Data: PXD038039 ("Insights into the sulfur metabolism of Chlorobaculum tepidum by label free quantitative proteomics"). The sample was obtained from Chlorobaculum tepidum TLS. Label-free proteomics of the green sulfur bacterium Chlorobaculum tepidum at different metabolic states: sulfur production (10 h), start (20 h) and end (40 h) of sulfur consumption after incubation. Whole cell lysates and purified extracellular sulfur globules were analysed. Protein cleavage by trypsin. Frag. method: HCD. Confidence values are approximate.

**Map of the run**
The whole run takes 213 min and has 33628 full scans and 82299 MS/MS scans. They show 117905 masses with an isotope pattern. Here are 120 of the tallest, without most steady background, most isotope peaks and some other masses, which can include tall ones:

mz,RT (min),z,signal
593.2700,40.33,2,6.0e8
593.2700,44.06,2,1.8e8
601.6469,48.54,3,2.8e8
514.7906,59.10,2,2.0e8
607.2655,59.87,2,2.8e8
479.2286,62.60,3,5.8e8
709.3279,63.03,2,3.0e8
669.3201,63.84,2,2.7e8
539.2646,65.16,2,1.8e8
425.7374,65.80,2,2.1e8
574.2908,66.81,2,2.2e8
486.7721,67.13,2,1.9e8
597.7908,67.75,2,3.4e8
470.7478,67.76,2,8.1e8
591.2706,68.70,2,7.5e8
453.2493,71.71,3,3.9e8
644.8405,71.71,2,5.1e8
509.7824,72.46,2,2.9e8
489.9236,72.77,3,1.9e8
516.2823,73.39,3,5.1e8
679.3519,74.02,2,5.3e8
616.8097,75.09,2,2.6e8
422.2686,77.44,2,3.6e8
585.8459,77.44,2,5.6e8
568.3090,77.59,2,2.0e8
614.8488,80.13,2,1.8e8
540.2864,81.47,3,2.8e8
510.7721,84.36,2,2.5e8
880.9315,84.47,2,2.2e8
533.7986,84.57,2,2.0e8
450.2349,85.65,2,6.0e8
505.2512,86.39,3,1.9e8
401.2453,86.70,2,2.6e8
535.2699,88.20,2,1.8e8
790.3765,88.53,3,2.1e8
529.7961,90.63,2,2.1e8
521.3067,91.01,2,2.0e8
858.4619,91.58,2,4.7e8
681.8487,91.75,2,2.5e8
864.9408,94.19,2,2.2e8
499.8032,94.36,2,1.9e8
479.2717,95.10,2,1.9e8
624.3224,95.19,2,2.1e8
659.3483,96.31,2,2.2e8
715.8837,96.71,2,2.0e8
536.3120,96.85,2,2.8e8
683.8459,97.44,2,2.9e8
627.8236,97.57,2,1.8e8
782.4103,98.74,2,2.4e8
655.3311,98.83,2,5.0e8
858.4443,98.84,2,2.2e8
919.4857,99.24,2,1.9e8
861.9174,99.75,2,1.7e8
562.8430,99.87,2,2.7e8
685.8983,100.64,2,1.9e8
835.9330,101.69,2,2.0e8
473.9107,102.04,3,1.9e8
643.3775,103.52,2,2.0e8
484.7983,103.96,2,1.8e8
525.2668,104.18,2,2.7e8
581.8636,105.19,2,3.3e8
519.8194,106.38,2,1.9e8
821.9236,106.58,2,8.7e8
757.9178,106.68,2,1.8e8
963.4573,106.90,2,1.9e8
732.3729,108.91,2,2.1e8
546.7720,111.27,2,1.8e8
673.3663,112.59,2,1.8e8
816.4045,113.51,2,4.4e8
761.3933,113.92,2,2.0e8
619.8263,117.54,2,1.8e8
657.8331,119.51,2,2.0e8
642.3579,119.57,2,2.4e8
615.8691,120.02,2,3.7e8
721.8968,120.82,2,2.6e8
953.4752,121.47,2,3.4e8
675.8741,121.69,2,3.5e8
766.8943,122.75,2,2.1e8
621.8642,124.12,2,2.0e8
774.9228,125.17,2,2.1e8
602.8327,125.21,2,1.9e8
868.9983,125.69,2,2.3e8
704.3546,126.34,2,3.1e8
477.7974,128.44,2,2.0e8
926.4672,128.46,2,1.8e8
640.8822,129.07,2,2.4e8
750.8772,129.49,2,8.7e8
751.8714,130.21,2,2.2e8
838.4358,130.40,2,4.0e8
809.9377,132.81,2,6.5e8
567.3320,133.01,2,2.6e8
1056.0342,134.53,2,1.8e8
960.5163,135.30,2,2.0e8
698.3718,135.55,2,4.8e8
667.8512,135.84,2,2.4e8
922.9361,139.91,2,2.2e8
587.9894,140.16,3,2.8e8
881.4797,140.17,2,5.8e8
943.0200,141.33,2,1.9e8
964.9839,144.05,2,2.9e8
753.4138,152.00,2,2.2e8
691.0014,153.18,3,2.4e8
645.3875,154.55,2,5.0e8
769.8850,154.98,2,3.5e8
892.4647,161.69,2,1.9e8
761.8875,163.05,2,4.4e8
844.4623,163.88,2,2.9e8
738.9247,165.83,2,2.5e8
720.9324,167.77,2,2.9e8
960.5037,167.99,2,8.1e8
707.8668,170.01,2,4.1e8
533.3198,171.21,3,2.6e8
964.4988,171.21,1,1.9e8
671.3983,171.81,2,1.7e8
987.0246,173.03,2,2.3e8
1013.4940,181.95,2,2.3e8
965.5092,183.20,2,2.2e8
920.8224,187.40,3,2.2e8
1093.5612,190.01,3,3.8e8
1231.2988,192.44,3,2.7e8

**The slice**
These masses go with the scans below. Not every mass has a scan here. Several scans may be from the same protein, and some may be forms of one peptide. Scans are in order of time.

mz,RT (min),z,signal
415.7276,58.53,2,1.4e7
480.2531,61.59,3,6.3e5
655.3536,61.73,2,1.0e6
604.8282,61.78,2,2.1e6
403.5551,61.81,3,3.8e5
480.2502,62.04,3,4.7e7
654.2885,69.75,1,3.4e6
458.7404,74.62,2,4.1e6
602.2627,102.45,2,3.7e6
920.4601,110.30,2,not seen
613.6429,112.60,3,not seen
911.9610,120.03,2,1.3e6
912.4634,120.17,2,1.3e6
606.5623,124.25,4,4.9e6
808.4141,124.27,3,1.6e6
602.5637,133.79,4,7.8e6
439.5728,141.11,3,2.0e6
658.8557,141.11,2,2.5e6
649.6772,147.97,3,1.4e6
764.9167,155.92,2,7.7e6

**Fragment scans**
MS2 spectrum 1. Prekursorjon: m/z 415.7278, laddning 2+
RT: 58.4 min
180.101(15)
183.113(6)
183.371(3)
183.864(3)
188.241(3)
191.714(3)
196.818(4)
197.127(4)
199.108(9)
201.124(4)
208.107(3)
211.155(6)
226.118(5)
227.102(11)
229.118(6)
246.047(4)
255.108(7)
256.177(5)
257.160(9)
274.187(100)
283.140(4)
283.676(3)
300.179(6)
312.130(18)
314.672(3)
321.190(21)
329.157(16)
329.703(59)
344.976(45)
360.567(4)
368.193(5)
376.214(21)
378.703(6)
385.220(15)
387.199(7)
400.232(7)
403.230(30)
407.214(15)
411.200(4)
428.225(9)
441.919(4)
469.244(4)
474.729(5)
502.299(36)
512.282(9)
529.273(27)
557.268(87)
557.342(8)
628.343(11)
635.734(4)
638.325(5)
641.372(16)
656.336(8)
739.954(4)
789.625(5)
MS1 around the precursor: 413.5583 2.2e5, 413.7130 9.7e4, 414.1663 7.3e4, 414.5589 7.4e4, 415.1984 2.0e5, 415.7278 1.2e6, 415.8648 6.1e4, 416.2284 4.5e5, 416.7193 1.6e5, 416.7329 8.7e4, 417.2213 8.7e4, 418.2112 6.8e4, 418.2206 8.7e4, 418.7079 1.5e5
Peak labels:
y2 +VR	274.187
y3 +E	403.230
y4 +V	502.299
y5++ +R	329.703
b3 +GDR	329.157
b4 +V	428.225
b5 +E	557.268
b6 +V	656.336
y2-H2O	256.177
y2-NH3	257.160
y3-H2O	385.220
y5-NH3	641.372
y5-NH3++	321.190
y6-NH3++	378.703
b3-NH3	312.130
b4-NH3	411.200
b6-H2O	638.325
a4	400.232
a5	529.273
a6	628.343
precursor-NH3++	407.214
int(VE-CO)	201.124
int(VE)	229.118
Likeliest peptide: GDRVEVR
Conf.: 99%

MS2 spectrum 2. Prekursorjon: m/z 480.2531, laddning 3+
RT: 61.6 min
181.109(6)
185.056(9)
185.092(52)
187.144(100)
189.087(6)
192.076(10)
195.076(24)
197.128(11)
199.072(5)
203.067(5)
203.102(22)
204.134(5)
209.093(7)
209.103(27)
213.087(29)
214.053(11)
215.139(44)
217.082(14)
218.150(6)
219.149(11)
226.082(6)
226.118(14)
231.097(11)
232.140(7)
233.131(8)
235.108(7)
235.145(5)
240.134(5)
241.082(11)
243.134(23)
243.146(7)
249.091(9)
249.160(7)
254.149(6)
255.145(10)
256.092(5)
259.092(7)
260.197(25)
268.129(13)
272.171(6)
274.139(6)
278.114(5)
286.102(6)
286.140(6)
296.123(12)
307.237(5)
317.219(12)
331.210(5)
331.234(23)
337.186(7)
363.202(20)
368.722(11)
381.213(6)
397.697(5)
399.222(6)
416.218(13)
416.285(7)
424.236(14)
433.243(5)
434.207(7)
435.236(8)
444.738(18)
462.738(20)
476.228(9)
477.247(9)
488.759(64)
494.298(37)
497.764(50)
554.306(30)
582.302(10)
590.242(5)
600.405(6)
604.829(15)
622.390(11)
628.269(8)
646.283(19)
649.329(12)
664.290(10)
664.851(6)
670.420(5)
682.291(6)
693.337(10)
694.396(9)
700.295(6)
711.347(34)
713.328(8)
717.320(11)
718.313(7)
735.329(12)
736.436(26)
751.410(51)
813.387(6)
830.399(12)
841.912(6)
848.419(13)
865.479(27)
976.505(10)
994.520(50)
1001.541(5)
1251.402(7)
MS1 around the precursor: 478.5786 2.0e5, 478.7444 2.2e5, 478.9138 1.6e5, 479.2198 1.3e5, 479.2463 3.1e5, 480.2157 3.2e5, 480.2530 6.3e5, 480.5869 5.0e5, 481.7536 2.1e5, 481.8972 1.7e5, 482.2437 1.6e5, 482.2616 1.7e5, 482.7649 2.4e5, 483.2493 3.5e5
Peak labels:
y2 +IK	260.197
y3 +A	331.234
y4 +Y	494.298
y5 +K	622.390
y6 +N	736.436
y6++	368.722
y7 +E	865.479
y7++	433.243
y8 +E	994.520
y8++	497.764
y9++ +I	554.306
y10++ +T	604.829
b2 +ET	231.097
y7-H2O++	424.236
y8-H2O	976.505
y8-H2O++	488.759
b2-H2O	213.087
a2	203.102
int(KYA)	363.202
int(NKYA)	477.247
Likeliest peptide: ETTIEENKYAIK
Conf.: 99%

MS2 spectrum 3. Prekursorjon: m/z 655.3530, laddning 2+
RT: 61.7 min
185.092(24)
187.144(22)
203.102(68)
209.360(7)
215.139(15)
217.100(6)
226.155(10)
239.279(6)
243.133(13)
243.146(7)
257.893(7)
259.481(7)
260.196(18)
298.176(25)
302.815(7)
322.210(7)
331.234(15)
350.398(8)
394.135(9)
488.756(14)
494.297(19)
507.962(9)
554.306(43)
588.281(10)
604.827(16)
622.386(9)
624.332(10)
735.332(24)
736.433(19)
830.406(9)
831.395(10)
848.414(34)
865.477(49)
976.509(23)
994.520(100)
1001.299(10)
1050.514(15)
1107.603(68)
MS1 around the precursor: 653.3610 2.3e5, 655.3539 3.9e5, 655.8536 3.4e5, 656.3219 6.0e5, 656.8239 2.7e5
Compared with scan 2, the neutral mass is about 129.05 Da lighter. The peaks in common include scan 2's y3, y4, y5, y6, y7, y8, y9++ and y10++.
Peak labels:
y2 +IK	260.196
y3 +A	331.234
y4 +Y	494.297
y5 +K	622.386
y6 +N	736.433
y7 +E	865.477
y8 +E	994.520
y9 +I	1107.603
y9++	554.306
y10++ +T	604.827
b2 +TT	203.102
b9	1050.514
y8-H2O	976.509
y8-H2O++	488.756
b2-H2O	185.092
b3-H2O	298.176
int(TI-CO)	187.144
int(TI)	215.139
int(IE)	243.133
int(NK)	243.146
Likeliest peptide: TTIEENKYAIK
Conf.: 99%

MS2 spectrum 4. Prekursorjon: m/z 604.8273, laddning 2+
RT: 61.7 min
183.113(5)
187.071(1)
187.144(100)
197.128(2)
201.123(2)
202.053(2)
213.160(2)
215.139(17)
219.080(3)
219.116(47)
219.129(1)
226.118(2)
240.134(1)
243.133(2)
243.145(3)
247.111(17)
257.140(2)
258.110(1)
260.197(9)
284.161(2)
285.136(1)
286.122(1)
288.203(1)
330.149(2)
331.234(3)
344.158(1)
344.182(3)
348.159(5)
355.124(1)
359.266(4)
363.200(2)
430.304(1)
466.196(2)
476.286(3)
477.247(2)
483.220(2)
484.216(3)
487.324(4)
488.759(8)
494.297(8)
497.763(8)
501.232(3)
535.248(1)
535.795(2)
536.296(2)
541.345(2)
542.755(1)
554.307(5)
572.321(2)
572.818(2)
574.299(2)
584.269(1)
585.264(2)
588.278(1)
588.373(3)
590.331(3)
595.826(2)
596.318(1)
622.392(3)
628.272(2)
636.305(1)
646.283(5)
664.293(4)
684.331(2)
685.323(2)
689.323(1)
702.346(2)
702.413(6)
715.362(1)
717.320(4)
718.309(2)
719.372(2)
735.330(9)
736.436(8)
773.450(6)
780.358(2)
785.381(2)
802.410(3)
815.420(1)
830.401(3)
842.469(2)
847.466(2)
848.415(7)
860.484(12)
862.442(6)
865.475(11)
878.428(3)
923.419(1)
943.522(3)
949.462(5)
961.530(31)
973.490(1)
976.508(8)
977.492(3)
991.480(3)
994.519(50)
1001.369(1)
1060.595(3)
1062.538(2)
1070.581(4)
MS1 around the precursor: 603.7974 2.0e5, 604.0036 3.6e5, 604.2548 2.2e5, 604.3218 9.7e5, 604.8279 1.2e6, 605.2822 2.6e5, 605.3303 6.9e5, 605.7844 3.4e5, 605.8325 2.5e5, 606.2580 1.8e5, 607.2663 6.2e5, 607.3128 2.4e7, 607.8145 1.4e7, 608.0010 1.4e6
Relative to scan 3, this peptide measures about 101.05 Da lighter. Shared peaks include scan 3's y2, y3, y4, y5, y6, y7, y8 and y9++. Moved by the same mass: scan 3's b9 to 949.462 (b8 here).
Peak labels:
y2 +IK	260.197
y3 +A	331.234
y4 +Y	494.297
y5 +K	622.392
y6 +N	736.436
y7 +E	865.475
y8 +E	994.519
y8++	497.763
y9++ +I	554.307
b2 +TI	215.139
b3 +E	344.182
b6 +ENK	715.362
b7 +Y	878.428
b8 +A	949.462
b9 +I	1062.538
y4-H2O	476.286
y7-H2O	847.466
y8-H2O	976.508
y8-NH3	977.492
y8-H2O++	488.759
b2-H2O	197.128
a2	187.144
precursor-H2O++	595.826
precursor-NH3++	596.318
int(IE)	243.133
int(NK)	243.145
int(KYA)	363.200
int(NKYA)	477.247
int(EENK)	501.232
int(ENKY)	535.248
Likeliest peptide: TIEENKYAIK
Conf.: 99%

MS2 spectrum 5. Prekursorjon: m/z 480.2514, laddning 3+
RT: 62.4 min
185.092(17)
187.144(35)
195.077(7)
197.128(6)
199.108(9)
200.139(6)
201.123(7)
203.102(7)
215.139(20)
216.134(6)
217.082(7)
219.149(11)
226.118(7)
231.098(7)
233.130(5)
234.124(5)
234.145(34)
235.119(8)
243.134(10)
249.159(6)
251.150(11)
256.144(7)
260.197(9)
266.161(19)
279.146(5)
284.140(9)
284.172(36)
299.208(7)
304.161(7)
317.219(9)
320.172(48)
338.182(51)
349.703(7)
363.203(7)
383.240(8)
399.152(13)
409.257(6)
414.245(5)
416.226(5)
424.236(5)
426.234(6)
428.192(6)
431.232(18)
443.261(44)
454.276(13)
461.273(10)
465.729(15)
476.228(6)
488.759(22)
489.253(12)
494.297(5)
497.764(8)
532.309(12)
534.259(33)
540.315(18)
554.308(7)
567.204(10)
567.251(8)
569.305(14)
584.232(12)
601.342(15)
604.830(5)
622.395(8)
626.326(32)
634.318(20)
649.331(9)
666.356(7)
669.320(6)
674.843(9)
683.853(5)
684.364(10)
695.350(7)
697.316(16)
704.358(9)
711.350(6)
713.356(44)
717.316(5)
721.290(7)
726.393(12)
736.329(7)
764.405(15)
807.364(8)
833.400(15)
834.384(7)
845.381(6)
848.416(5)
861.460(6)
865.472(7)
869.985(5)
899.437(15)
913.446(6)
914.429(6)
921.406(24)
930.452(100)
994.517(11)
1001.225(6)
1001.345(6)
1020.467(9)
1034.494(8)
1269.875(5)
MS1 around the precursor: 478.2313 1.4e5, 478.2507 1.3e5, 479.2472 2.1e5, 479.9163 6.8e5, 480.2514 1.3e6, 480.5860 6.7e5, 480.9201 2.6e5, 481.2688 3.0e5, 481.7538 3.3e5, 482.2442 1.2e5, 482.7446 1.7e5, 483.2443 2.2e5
Peak labels:
y2 +SK	234.145
y4 +NI	461.273
y5 +A	532.309
y7 +GD	704.358
y8 +E	833.400
y9 +P	930.452
y9++	465.729
y10++ +H	534.259
y12++ +SI	634.318
y13++ +V	683.853
y2-H2O	216.134
y4-H2O	443.261
y13-H2O++	674.843
int(SIH-H2O)	320.172
int(SIH)	338.182
int(PEGD)	399.152
int(PEGDAN)	584.232
Likeliest peptide: AVSIHPEGDANISK isolated at M+1
Conf.: 90%

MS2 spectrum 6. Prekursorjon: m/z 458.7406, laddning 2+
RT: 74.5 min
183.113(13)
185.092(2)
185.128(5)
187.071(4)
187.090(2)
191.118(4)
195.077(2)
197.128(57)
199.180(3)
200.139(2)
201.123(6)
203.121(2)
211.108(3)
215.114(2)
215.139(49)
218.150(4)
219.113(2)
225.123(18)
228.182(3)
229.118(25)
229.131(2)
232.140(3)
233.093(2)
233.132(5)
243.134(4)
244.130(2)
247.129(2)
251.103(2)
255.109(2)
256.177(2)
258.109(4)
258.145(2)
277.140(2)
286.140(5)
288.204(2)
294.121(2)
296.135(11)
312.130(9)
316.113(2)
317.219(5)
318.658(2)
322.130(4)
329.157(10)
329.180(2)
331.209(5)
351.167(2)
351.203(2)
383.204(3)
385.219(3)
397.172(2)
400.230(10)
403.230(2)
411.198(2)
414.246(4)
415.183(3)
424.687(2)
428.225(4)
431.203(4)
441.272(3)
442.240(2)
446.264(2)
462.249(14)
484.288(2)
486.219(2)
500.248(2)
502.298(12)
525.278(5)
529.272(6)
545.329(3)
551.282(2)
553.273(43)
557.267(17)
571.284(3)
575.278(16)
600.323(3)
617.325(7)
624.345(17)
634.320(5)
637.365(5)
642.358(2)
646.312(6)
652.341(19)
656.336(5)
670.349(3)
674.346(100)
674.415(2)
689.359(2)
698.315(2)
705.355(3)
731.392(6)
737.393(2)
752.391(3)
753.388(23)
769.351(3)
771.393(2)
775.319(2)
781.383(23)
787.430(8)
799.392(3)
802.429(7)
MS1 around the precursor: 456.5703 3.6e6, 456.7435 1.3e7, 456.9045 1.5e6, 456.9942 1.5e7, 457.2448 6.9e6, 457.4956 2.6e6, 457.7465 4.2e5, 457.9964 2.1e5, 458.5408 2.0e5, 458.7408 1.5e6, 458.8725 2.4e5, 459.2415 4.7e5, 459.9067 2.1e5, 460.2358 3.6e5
Peak labels:
y2 +EV	247.129
y4 +RV	502.298
y5 +D	617.325
y6 +G	674.346
y7 +L	787.430
b2 +EL	243.134
b4 +GD	415.183
b5 +R	571.284
b6 +V	670.349
b7 +E	799.392
y2-H2O	229.118
y4-H2O	484.288
y6-H2O	656.336
b2-H2O	225.123
b4-H2O	397.172
b5-H2O	553.273
b5-H2O++	277.140
b6-H2O	652.341
b7-H2O	781.383
a2	215.139
a6	642.358
a7	771.393
int(RV-CO)	228.182
int(RV)	256.177
int(LGD)	286.140
int(GDR)	329.157
int(RVE)	385.219
int(GDRV)	428.225
int(LGDR)	442.240
int(DRVE)	500.248
Likeliest peptide: ELGDRVEV
Conf.: 99%

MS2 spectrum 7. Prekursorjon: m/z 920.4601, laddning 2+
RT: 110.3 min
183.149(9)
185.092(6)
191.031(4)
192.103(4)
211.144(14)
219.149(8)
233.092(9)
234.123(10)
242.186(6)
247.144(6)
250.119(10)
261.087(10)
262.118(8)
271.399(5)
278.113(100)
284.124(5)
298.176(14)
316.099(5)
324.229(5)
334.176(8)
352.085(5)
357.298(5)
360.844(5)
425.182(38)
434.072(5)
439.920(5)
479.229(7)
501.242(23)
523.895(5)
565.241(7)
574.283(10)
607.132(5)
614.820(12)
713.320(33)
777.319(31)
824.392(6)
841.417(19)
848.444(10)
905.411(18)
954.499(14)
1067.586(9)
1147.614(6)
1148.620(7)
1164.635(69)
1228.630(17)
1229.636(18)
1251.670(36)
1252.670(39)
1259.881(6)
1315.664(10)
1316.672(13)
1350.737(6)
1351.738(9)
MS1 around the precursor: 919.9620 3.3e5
Peak labels:
y4	565.241
y6 +PD	777.319
y7 +K	905.411
y10 +PII	1228.630
y10++	614.820
y11 +S	1315.664
b2 +YN	278.113
b3 +F	425.182
y6-CH4SO	713.320
y7-CH4SO	841.417
y8-CH4SO	954.499
y8-NH3++	501.242
y9-CH4SO	1067.586
y10-CH4SO	1164.635
y11-CH4SO	1251.670
y12-CH4SO	1350.737
b2-NH3	261.087
b14-NH3++	824.392
a2	250.119
int(SPI)	298.176
int(PII)	324.229
int(FVS)	334.176
y10 iso1	1229.636
y11-CH4SO iso1	1252.670
y11 iso1	1316.672
y12-CH4SO iso1	1351.738
Likeliest peptide: YNFVSPIIKPDNM[Oxidation]ER isolated at M+1
Conf.: 99%

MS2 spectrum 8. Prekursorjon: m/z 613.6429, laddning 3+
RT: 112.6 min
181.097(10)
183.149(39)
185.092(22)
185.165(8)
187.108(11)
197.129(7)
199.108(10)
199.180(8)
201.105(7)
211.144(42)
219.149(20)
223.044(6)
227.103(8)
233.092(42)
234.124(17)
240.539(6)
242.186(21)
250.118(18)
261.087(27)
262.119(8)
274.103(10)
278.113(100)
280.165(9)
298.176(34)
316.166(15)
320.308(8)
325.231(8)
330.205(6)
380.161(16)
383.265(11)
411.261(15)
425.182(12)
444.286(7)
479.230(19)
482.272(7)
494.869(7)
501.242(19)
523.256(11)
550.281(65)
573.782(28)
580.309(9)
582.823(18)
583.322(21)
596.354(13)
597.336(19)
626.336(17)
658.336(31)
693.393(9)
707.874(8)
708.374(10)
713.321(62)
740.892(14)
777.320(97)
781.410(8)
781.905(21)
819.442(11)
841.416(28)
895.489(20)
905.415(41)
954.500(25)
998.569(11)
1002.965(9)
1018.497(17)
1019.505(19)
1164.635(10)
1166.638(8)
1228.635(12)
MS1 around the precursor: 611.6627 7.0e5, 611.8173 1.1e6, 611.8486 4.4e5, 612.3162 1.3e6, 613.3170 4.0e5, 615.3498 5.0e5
Peak labels:
y6	777.320
y7 +K	905.415
y8 +I	1018.497
y10 +PI	1228.635
y11++ +S	658.336
y12++ +V	707.874
y13++ +F	781.410
b2 +YN	278.113
b3 +F	425.182
y6-CH4SO	713.321
y6-H2O++	380.161
y7-CH4SO	841.416
y8-CH4SO	954.500
y8-NH3++	501.242
y10-CH4SO	1164.635
y11-CH4SO++	626.336
b2-NH3	261.087
a2	250.118
int(SPI-H2O)	280.165
int(SPI)	298.176
int(SPII)	411.261
y12++ iso1	708.374
y8 iso1	1019.505
Likeliest peptide: YNFVSPIIKPDNM[Oxidation]ER
Conf.: 99%

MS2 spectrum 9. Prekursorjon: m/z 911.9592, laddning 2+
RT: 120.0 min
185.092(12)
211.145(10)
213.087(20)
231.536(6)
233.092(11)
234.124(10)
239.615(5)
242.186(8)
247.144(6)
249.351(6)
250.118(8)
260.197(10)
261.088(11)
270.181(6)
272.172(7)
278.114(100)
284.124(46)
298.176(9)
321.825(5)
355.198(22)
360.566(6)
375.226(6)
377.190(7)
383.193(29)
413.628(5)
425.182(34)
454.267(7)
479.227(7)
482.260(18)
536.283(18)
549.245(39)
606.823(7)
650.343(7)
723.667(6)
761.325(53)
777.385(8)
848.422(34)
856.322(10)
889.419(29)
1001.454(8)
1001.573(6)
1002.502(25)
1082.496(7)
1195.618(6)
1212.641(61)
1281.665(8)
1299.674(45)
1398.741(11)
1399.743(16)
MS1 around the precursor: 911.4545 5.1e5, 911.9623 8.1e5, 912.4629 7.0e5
Against scan 8, the neutral mass is about 16.00 Da lighter. The peaks in common include that scan's b2 and b3. Shifted by that mass, divided by the ion's charge: that scan's y6 to 761.325, y7 to 889.419, y8 to 1002.502, y10 to 1212.641, y11++ to 650.343.
Peak labels:
y4	549.245
y6 +PD	761.325
y7 +K	889.419
y8 +I	1002.502
y10 +PI	1212.641
y10++	606.823
y11 +S	1299.674
y11++	650.343
y12 +V	1398.741
b2 +YN	278.114
b3 +F	425.182
y10-NH3	1195.618
y11-H2O	1281.665
b2-NH3	261.088
a2	250.118
int(SP)	185.092
int(PI)	211.145
int(PD)	213.087
int(IK)	242.186
int(FV)	247.144
int(SPI)	298.176
int(IKPD)	454.267
y12 iso1	1399.743
Likeliest peptide: YNFVSPIIKPDNMER
Conf.: 99%

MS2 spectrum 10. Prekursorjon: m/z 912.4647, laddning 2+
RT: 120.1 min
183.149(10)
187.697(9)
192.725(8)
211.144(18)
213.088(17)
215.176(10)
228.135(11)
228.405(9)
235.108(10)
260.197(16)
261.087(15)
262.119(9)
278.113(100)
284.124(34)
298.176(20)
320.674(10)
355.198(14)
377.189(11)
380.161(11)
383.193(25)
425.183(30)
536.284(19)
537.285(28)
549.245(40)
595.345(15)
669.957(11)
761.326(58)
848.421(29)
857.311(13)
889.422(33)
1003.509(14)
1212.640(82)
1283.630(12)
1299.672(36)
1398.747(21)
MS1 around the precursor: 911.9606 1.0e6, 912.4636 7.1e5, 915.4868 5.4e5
Peak labels:
y4	549.245
y6 +PD	761.326
y7 +K	889.422
y10 +PII	1212.640
y11 +S	1299.672
y12 +V	1398.747
b2 +YN	278.113
b3 +F	425.183
b2-NH3	261.087
int(PI-CO)	183.149
int(PI)	211.144
int(PD)	213.088
int(NF)	262.119
int(SPI)	298.176
Likeliest peptide: YNFVSPIIKPDNMER isolated at M+1
Conf.: 99%

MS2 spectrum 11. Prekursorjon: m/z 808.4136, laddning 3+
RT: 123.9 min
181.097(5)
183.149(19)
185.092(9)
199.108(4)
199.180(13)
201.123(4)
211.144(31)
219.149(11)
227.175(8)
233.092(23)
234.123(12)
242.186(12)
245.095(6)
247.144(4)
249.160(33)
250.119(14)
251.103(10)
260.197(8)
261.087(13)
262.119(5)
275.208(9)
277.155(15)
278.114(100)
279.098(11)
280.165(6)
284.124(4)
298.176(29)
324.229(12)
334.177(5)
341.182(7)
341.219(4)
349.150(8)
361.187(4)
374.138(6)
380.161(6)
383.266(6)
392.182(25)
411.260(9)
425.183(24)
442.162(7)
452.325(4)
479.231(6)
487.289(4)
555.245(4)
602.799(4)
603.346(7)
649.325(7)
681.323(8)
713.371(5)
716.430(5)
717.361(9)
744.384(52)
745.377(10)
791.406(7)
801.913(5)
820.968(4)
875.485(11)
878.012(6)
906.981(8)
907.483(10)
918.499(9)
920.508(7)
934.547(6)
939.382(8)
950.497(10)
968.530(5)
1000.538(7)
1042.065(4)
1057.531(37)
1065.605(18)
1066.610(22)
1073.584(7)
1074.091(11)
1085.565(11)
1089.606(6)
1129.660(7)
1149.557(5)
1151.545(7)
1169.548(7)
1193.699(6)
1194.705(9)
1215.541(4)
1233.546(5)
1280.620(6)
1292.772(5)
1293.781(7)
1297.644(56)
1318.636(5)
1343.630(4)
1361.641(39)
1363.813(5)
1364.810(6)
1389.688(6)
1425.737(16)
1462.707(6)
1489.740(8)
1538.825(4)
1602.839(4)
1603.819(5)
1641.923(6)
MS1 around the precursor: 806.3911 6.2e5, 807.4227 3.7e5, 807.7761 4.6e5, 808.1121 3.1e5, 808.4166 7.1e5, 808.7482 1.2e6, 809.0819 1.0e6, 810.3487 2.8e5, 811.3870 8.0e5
Compared with scan 8, the neutral mass is about 584.31 Da heavier. Shared peaks include scan 8's b2 and b3. Moved by the same mass, divided by the ion's charge: scan 8's y6 to 1361.641 (y11 here), y7 to 1489.740 (y12 here), y11++ to 950.497 (y16++ here).
Peak labels:
y2 +LK	260.197
y9	1149.557
y11 +PD	1361.641
y11++	681.323
y12 +K	1489.740
y12++	745.377
y13++ +I	801.913
y15++ +PI	906.981
y16++ +S	950.497
b2 +YN	278.114
b3 +F	425.183
y2-H2O	242.186
y9-CH4SO	1085.565
y11-CH4SO	1297.644
y11-H2O	1343.630
y11-CH4SO++	649.325
y12-CH4SO	1425.737
y12-CH4SO++	713.371
y13-CH4SO	1538.825
y16-CH4SO++	918.499
b2-NH3	261.087
a2	250.119
int(SPI-H2O)	280.165
int(SPI)	298.176
int(PII)	324.229
int(FVS)	334.177
int(KPD)	341.182
int(NFV)	361.187
int(SPII)	411.260
int(PIIK)	452.325
y15++ iso1	907.483
Likeliest peptide: YNFVSPIIKPDNM[Oxidation]EREDVLK
Conf.: 99%
Probable co-eluting peptide: M[Oxidation]PEINSVIIAGNLTK (2+, m/z 808.44): b2 245.095, b3 374.138, y6 603.346, y7 716.430, y11 1129.660

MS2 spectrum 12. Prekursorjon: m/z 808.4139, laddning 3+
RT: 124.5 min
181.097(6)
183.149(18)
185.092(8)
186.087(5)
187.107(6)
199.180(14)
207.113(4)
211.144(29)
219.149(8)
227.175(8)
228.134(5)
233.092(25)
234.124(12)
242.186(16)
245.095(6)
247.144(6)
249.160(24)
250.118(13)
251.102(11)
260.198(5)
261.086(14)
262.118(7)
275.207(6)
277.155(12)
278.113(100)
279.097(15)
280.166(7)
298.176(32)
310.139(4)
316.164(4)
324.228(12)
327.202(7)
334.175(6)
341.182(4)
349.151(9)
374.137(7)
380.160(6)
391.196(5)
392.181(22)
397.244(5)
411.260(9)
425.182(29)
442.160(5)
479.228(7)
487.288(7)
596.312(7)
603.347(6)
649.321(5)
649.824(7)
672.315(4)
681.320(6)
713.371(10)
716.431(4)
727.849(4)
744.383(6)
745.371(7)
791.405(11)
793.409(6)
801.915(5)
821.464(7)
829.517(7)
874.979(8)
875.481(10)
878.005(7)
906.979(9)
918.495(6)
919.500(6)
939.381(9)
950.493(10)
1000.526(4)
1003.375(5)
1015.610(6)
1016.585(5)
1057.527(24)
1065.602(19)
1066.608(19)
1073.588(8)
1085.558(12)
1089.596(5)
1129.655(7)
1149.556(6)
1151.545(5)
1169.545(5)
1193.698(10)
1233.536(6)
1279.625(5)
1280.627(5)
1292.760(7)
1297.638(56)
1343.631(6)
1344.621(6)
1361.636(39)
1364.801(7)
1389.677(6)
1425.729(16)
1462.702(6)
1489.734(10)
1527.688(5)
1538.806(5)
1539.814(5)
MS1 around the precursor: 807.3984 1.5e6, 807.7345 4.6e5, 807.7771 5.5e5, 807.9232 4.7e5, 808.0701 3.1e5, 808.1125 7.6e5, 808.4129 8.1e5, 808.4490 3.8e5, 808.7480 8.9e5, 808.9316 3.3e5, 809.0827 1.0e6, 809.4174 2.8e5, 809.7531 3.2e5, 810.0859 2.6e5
Same precursor as scan 11. The peaks in common include that scan's y9, y11, y11++, y12, y12++, y13++, y15++ and y16++.
Peak labels:
y2 +LK	260.198
y9	1149.556
y11 +PD	1361.636
y11++	681.320
y12 +K	1489.734
y12++	745.371
y13++ +I	801.915
y15++ +PI	906.979
y16++ +S	950.493
b2 +YN	278.113
b3 +F	425.182
y2-H2O	242.186
y9-CH4SO	1085.558
y11-CH4SO	1297.638
y11-H2O	1343.631
y11-NH3	1344.621
y11-CH4SO++	649.321
y11-H2O++	672.315
y12-CH4SO	1425.729
y12-CH4SO++	713.371
y15-CH4SO++	874.979
y16-CH4SO++	918.495
b2-NH3	261.086
a2	250.118
int(SPI-H2O)	280.166
int(SPI)	298.176
int(FVS-H2O)	316.164
int(PII)	324.228
int(FVS)	334.175
int(KPD)	341.182
int(VSPI)	397.244
int(SPII)	411.260
y11-CH4SO++ iso1	649.824
y15-CH4SO++ iso1	875.481
Likeliest peptide: YNFVSPIIKPDNM[Oxidation]EREDVLK
Conf.: 90%
Probable co-eluting peptide: M[Oxidation]PEINSVIIAGNLTK (2+, m/z 808.44): b2 245.095, b3 374.137, y6 603.347, y7 716.431, y8 829.517, y10 1015.610, y11 1129.655

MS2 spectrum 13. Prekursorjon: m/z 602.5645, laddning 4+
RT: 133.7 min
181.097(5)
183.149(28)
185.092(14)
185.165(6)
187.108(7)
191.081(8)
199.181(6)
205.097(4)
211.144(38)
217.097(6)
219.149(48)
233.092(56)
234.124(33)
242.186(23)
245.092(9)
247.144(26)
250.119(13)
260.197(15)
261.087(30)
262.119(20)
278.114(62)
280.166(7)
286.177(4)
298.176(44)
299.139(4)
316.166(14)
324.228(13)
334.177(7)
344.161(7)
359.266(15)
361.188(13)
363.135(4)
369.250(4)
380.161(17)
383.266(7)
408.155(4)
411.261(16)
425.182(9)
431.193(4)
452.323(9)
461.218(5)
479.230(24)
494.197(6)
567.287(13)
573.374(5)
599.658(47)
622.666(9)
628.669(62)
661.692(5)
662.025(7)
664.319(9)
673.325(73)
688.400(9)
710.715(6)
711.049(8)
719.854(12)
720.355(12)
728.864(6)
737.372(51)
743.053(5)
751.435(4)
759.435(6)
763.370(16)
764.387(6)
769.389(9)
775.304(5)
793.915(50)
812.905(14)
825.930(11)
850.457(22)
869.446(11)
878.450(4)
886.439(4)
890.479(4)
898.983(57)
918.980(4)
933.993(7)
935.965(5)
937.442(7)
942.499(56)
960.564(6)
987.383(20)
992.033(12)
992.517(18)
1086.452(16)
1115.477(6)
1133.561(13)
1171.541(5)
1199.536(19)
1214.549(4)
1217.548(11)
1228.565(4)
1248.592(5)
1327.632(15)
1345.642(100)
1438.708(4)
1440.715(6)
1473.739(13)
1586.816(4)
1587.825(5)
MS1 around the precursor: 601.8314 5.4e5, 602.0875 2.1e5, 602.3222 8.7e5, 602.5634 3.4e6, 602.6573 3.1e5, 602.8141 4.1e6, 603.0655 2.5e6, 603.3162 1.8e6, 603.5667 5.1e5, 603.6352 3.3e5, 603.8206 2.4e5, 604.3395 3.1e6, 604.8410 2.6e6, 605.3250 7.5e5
Relative to scan 11, the neutral mass is about 15.99 Da lighter. Recurring here: scan 11's b2, b3 and y2. Moved by the same mass, divided by the ion's charge: scan 11's y9 to 1133.561, y11 to 1345.642, y11++ to 673.325, y12 to 1473.739, y12++ to 737.372.
Peak labels:
y2 +LK	260.197
y3 +V	359.266
y6 +RED	759.435
y9 +NME	1133.561
y9++	567.287
y10 +D	1248.592
y11 +P	1345.642
y11++	673.325
y12 +K	1473.739
y12++	737.372
y13 +I	1586.816
y13++	793.915
y14++ +I	850.457
y15++ +P	898.983
y15+++	599.658
y16++ +S	942.499
y16+++	628.669
y17++ +V	992.033
y17+++	661.692
y18+++ +F	710.715
b2 +YN	278.114
b3 +F	425.182
y2-H2O	242.186
y11-H2O	1327.632
y11-H2O++	664.319
y12-NH3++	728.864
y16-NH3++	933.993
b2-NH3	261.087
b3-NH3	408.155
a2	250.119
int(PI-CO)	183.149
int(SP)	185.092
int(VS)	187.108
int(PI)	211.144
int(FV-CO)	219.149
int(NF-CO)	234.124
int(FV)	247.144
int(NF)	262.119
int(SPI-H2O)	280.166
int(SPI)	298.176
int(FVS-H2O)	316.166
int(PII)	324.228
int(FVS)	334.177
int(NFV)	361.188
int(SPII)	411.261
int(PIIK)	452.323
y17+++ iso1	662.025
y18+++ iso1	711.049
y13 iso1	1587.825
Likeliest peptide: YNFVSPIIKPDNMEREDVLK
Conf.: 99%

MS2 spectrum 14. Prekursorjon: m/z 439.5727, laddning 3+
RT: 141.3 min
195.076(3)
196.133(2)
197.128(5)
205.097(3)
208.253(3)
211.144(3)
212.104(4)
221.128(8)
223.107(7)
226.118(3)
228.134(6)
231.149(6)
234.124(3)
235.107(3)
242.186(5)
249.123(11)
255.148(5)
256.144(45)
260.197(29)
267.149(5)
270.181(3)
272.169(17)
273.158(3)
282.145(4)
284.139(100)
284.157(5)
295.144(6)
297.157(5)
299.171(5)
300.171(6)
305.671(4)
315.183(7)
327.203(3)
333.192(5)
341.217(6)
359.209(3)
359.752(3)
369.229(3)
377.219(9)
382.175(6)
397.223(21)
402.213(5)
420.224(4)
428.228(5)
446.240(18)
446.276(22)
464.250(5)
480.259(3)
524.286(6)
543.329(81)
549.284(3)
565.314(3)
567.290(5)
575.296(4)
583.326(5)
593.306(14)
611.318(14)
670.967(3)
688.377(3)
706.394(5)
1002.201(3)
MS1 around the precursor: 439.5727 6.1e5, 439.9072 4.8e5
Peak labels:
y2 +IK	260.197
y3 +W	446.276
y4 +P	543.329
y4++	272.169
y5 +Y	706.394
b3 +KTF	377.219
b4 +F	524.286
b5 +S	611.318
y2-H2O	242.186
b3-H2O	359.209
b5-H2O	593.306
b5-H2O++	297.157
a5	583.326
int(FFS)	382.175
int(PWI)	397.223
Likeliest peptide: KTFFSYPWIK
Conf.: 99%

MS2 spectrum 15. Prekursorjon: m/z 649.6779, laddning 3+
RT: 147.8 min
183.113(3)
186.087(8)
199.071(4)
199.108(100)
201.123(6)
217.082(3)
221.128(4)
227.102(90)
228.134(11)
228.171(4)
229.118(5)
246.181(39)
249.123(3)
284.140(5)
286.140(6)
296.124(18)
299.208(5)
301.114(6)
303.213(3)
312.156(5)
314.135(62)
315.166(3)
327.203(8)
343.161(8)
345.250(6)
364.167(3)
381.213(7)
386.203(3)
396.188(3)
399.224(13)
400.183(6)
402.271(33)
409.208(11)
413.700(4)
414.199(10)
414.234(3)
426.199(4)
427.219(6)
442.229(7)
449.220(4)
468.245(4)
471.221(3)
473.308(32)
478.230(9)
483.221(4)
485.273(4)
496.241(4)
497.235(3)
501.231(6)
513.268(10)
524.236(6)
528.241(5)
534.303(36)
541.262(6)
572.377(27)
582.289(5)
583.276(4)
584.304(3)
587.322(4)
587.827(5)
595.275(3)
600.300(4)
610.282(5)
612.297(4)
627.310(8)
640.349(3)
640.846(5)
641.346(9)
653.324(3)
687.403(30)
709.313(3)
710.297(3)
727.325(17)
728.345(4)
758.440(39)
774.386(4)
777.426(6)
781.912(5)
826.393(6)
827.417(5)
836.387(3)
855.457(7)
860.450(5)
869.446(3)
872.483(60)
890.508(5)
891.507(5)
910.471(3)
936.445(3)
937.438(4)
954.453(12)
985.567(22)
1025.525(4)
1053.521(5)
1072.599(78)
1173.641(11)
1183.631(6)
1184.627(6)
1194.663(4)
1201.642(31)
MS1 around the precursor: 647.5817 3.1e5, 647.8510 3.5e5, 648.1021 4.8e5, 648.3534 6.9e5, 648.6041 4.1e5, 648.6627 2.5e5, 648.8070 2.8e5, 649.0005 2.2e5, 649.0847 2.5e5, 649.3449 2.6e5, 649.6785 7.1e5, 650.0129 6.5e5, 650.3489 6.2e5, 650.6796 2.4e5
Compared with scan 14, this peptide measures about 630.32 Da heavier. Moved by the same mass, divided by the ion's charge: that scan's y2 to 890.508 (y7 here), y4 to 1173.641 (y9 here), y4++ to 587.322 (y9++ here).
Peak labels:
y4	534.303
y6 +KD	777.426
y7 +I	890.508
y9 +PW	1173.641
y9++	587.322
b6	774.386
b7-H2O++	427.219
b10-H2O++	640.846
y9++ iso1	587.827
y7 iso1	891.507
Likeliest peptide: KTFFSYPWIKDPYVR
Conf.: 85%

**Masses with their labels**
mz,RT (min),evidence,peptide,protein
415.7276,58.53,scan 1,GDRVEVR,bchE
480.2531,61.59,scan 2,ETTIEENKYAIK,bchE
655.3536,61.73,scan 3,TTIEENKYAIK,bchE
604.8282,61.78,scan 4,TIEENKYAIK,bchE
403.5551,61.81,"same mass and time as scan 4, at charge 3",TIEENKYAIK,bchE
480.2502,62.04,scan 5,AVSIHPEGDANISK isolated at M+1,"Sulfide-quinone reductase, putative (Q8KG51)"
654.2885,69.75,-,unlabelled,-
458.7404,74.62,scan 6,ELGDRVEV,bchE
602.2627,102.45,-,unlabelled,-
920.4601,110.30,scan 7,YNFVSPIIKPDNM[Oxidation]ER isolated at M+1,bchE
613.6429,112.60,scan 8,YNFVSPIIKPDNM[Oxidation]ER,bchE
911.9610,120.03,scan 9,YNFVSPIIKPDNMER,bchE
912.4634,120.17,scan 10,YNFVSPIIKPDNMER isolated at M+1,bchE
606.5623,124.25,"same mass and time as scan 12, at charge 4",YNFVSPIIKPDNM[Oxidation]EREDVLK,bchE
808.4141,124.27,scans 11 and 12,YNFVSPIIKPDNM[Oxidation]EREDVLK,bchE
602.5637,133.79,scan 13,YNFVSPIIKPDNMEREDVLK,bchE
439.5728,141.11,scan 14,KTFFSYPWIK,bchE
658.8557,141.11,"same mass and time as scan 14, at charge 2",KTFFSYPWIK,bchE
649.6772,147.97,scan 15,KTFFSYPWIKDPYVR,bchE
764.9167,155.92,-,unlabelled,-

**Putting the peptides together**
- Scans 1, 2, 3, 4, 6, 7, 8, 9, 10, 11, 12, 13, 14 and 15: 9 peptides of Magnesium-protoporphyrin IX monomethyl ester oxidative cyclase, 66 kDa subunit (bchE, H2VFK1). These scans cover residues 320-331, 387-395, 400-419 and 432-446 of its 546 residues.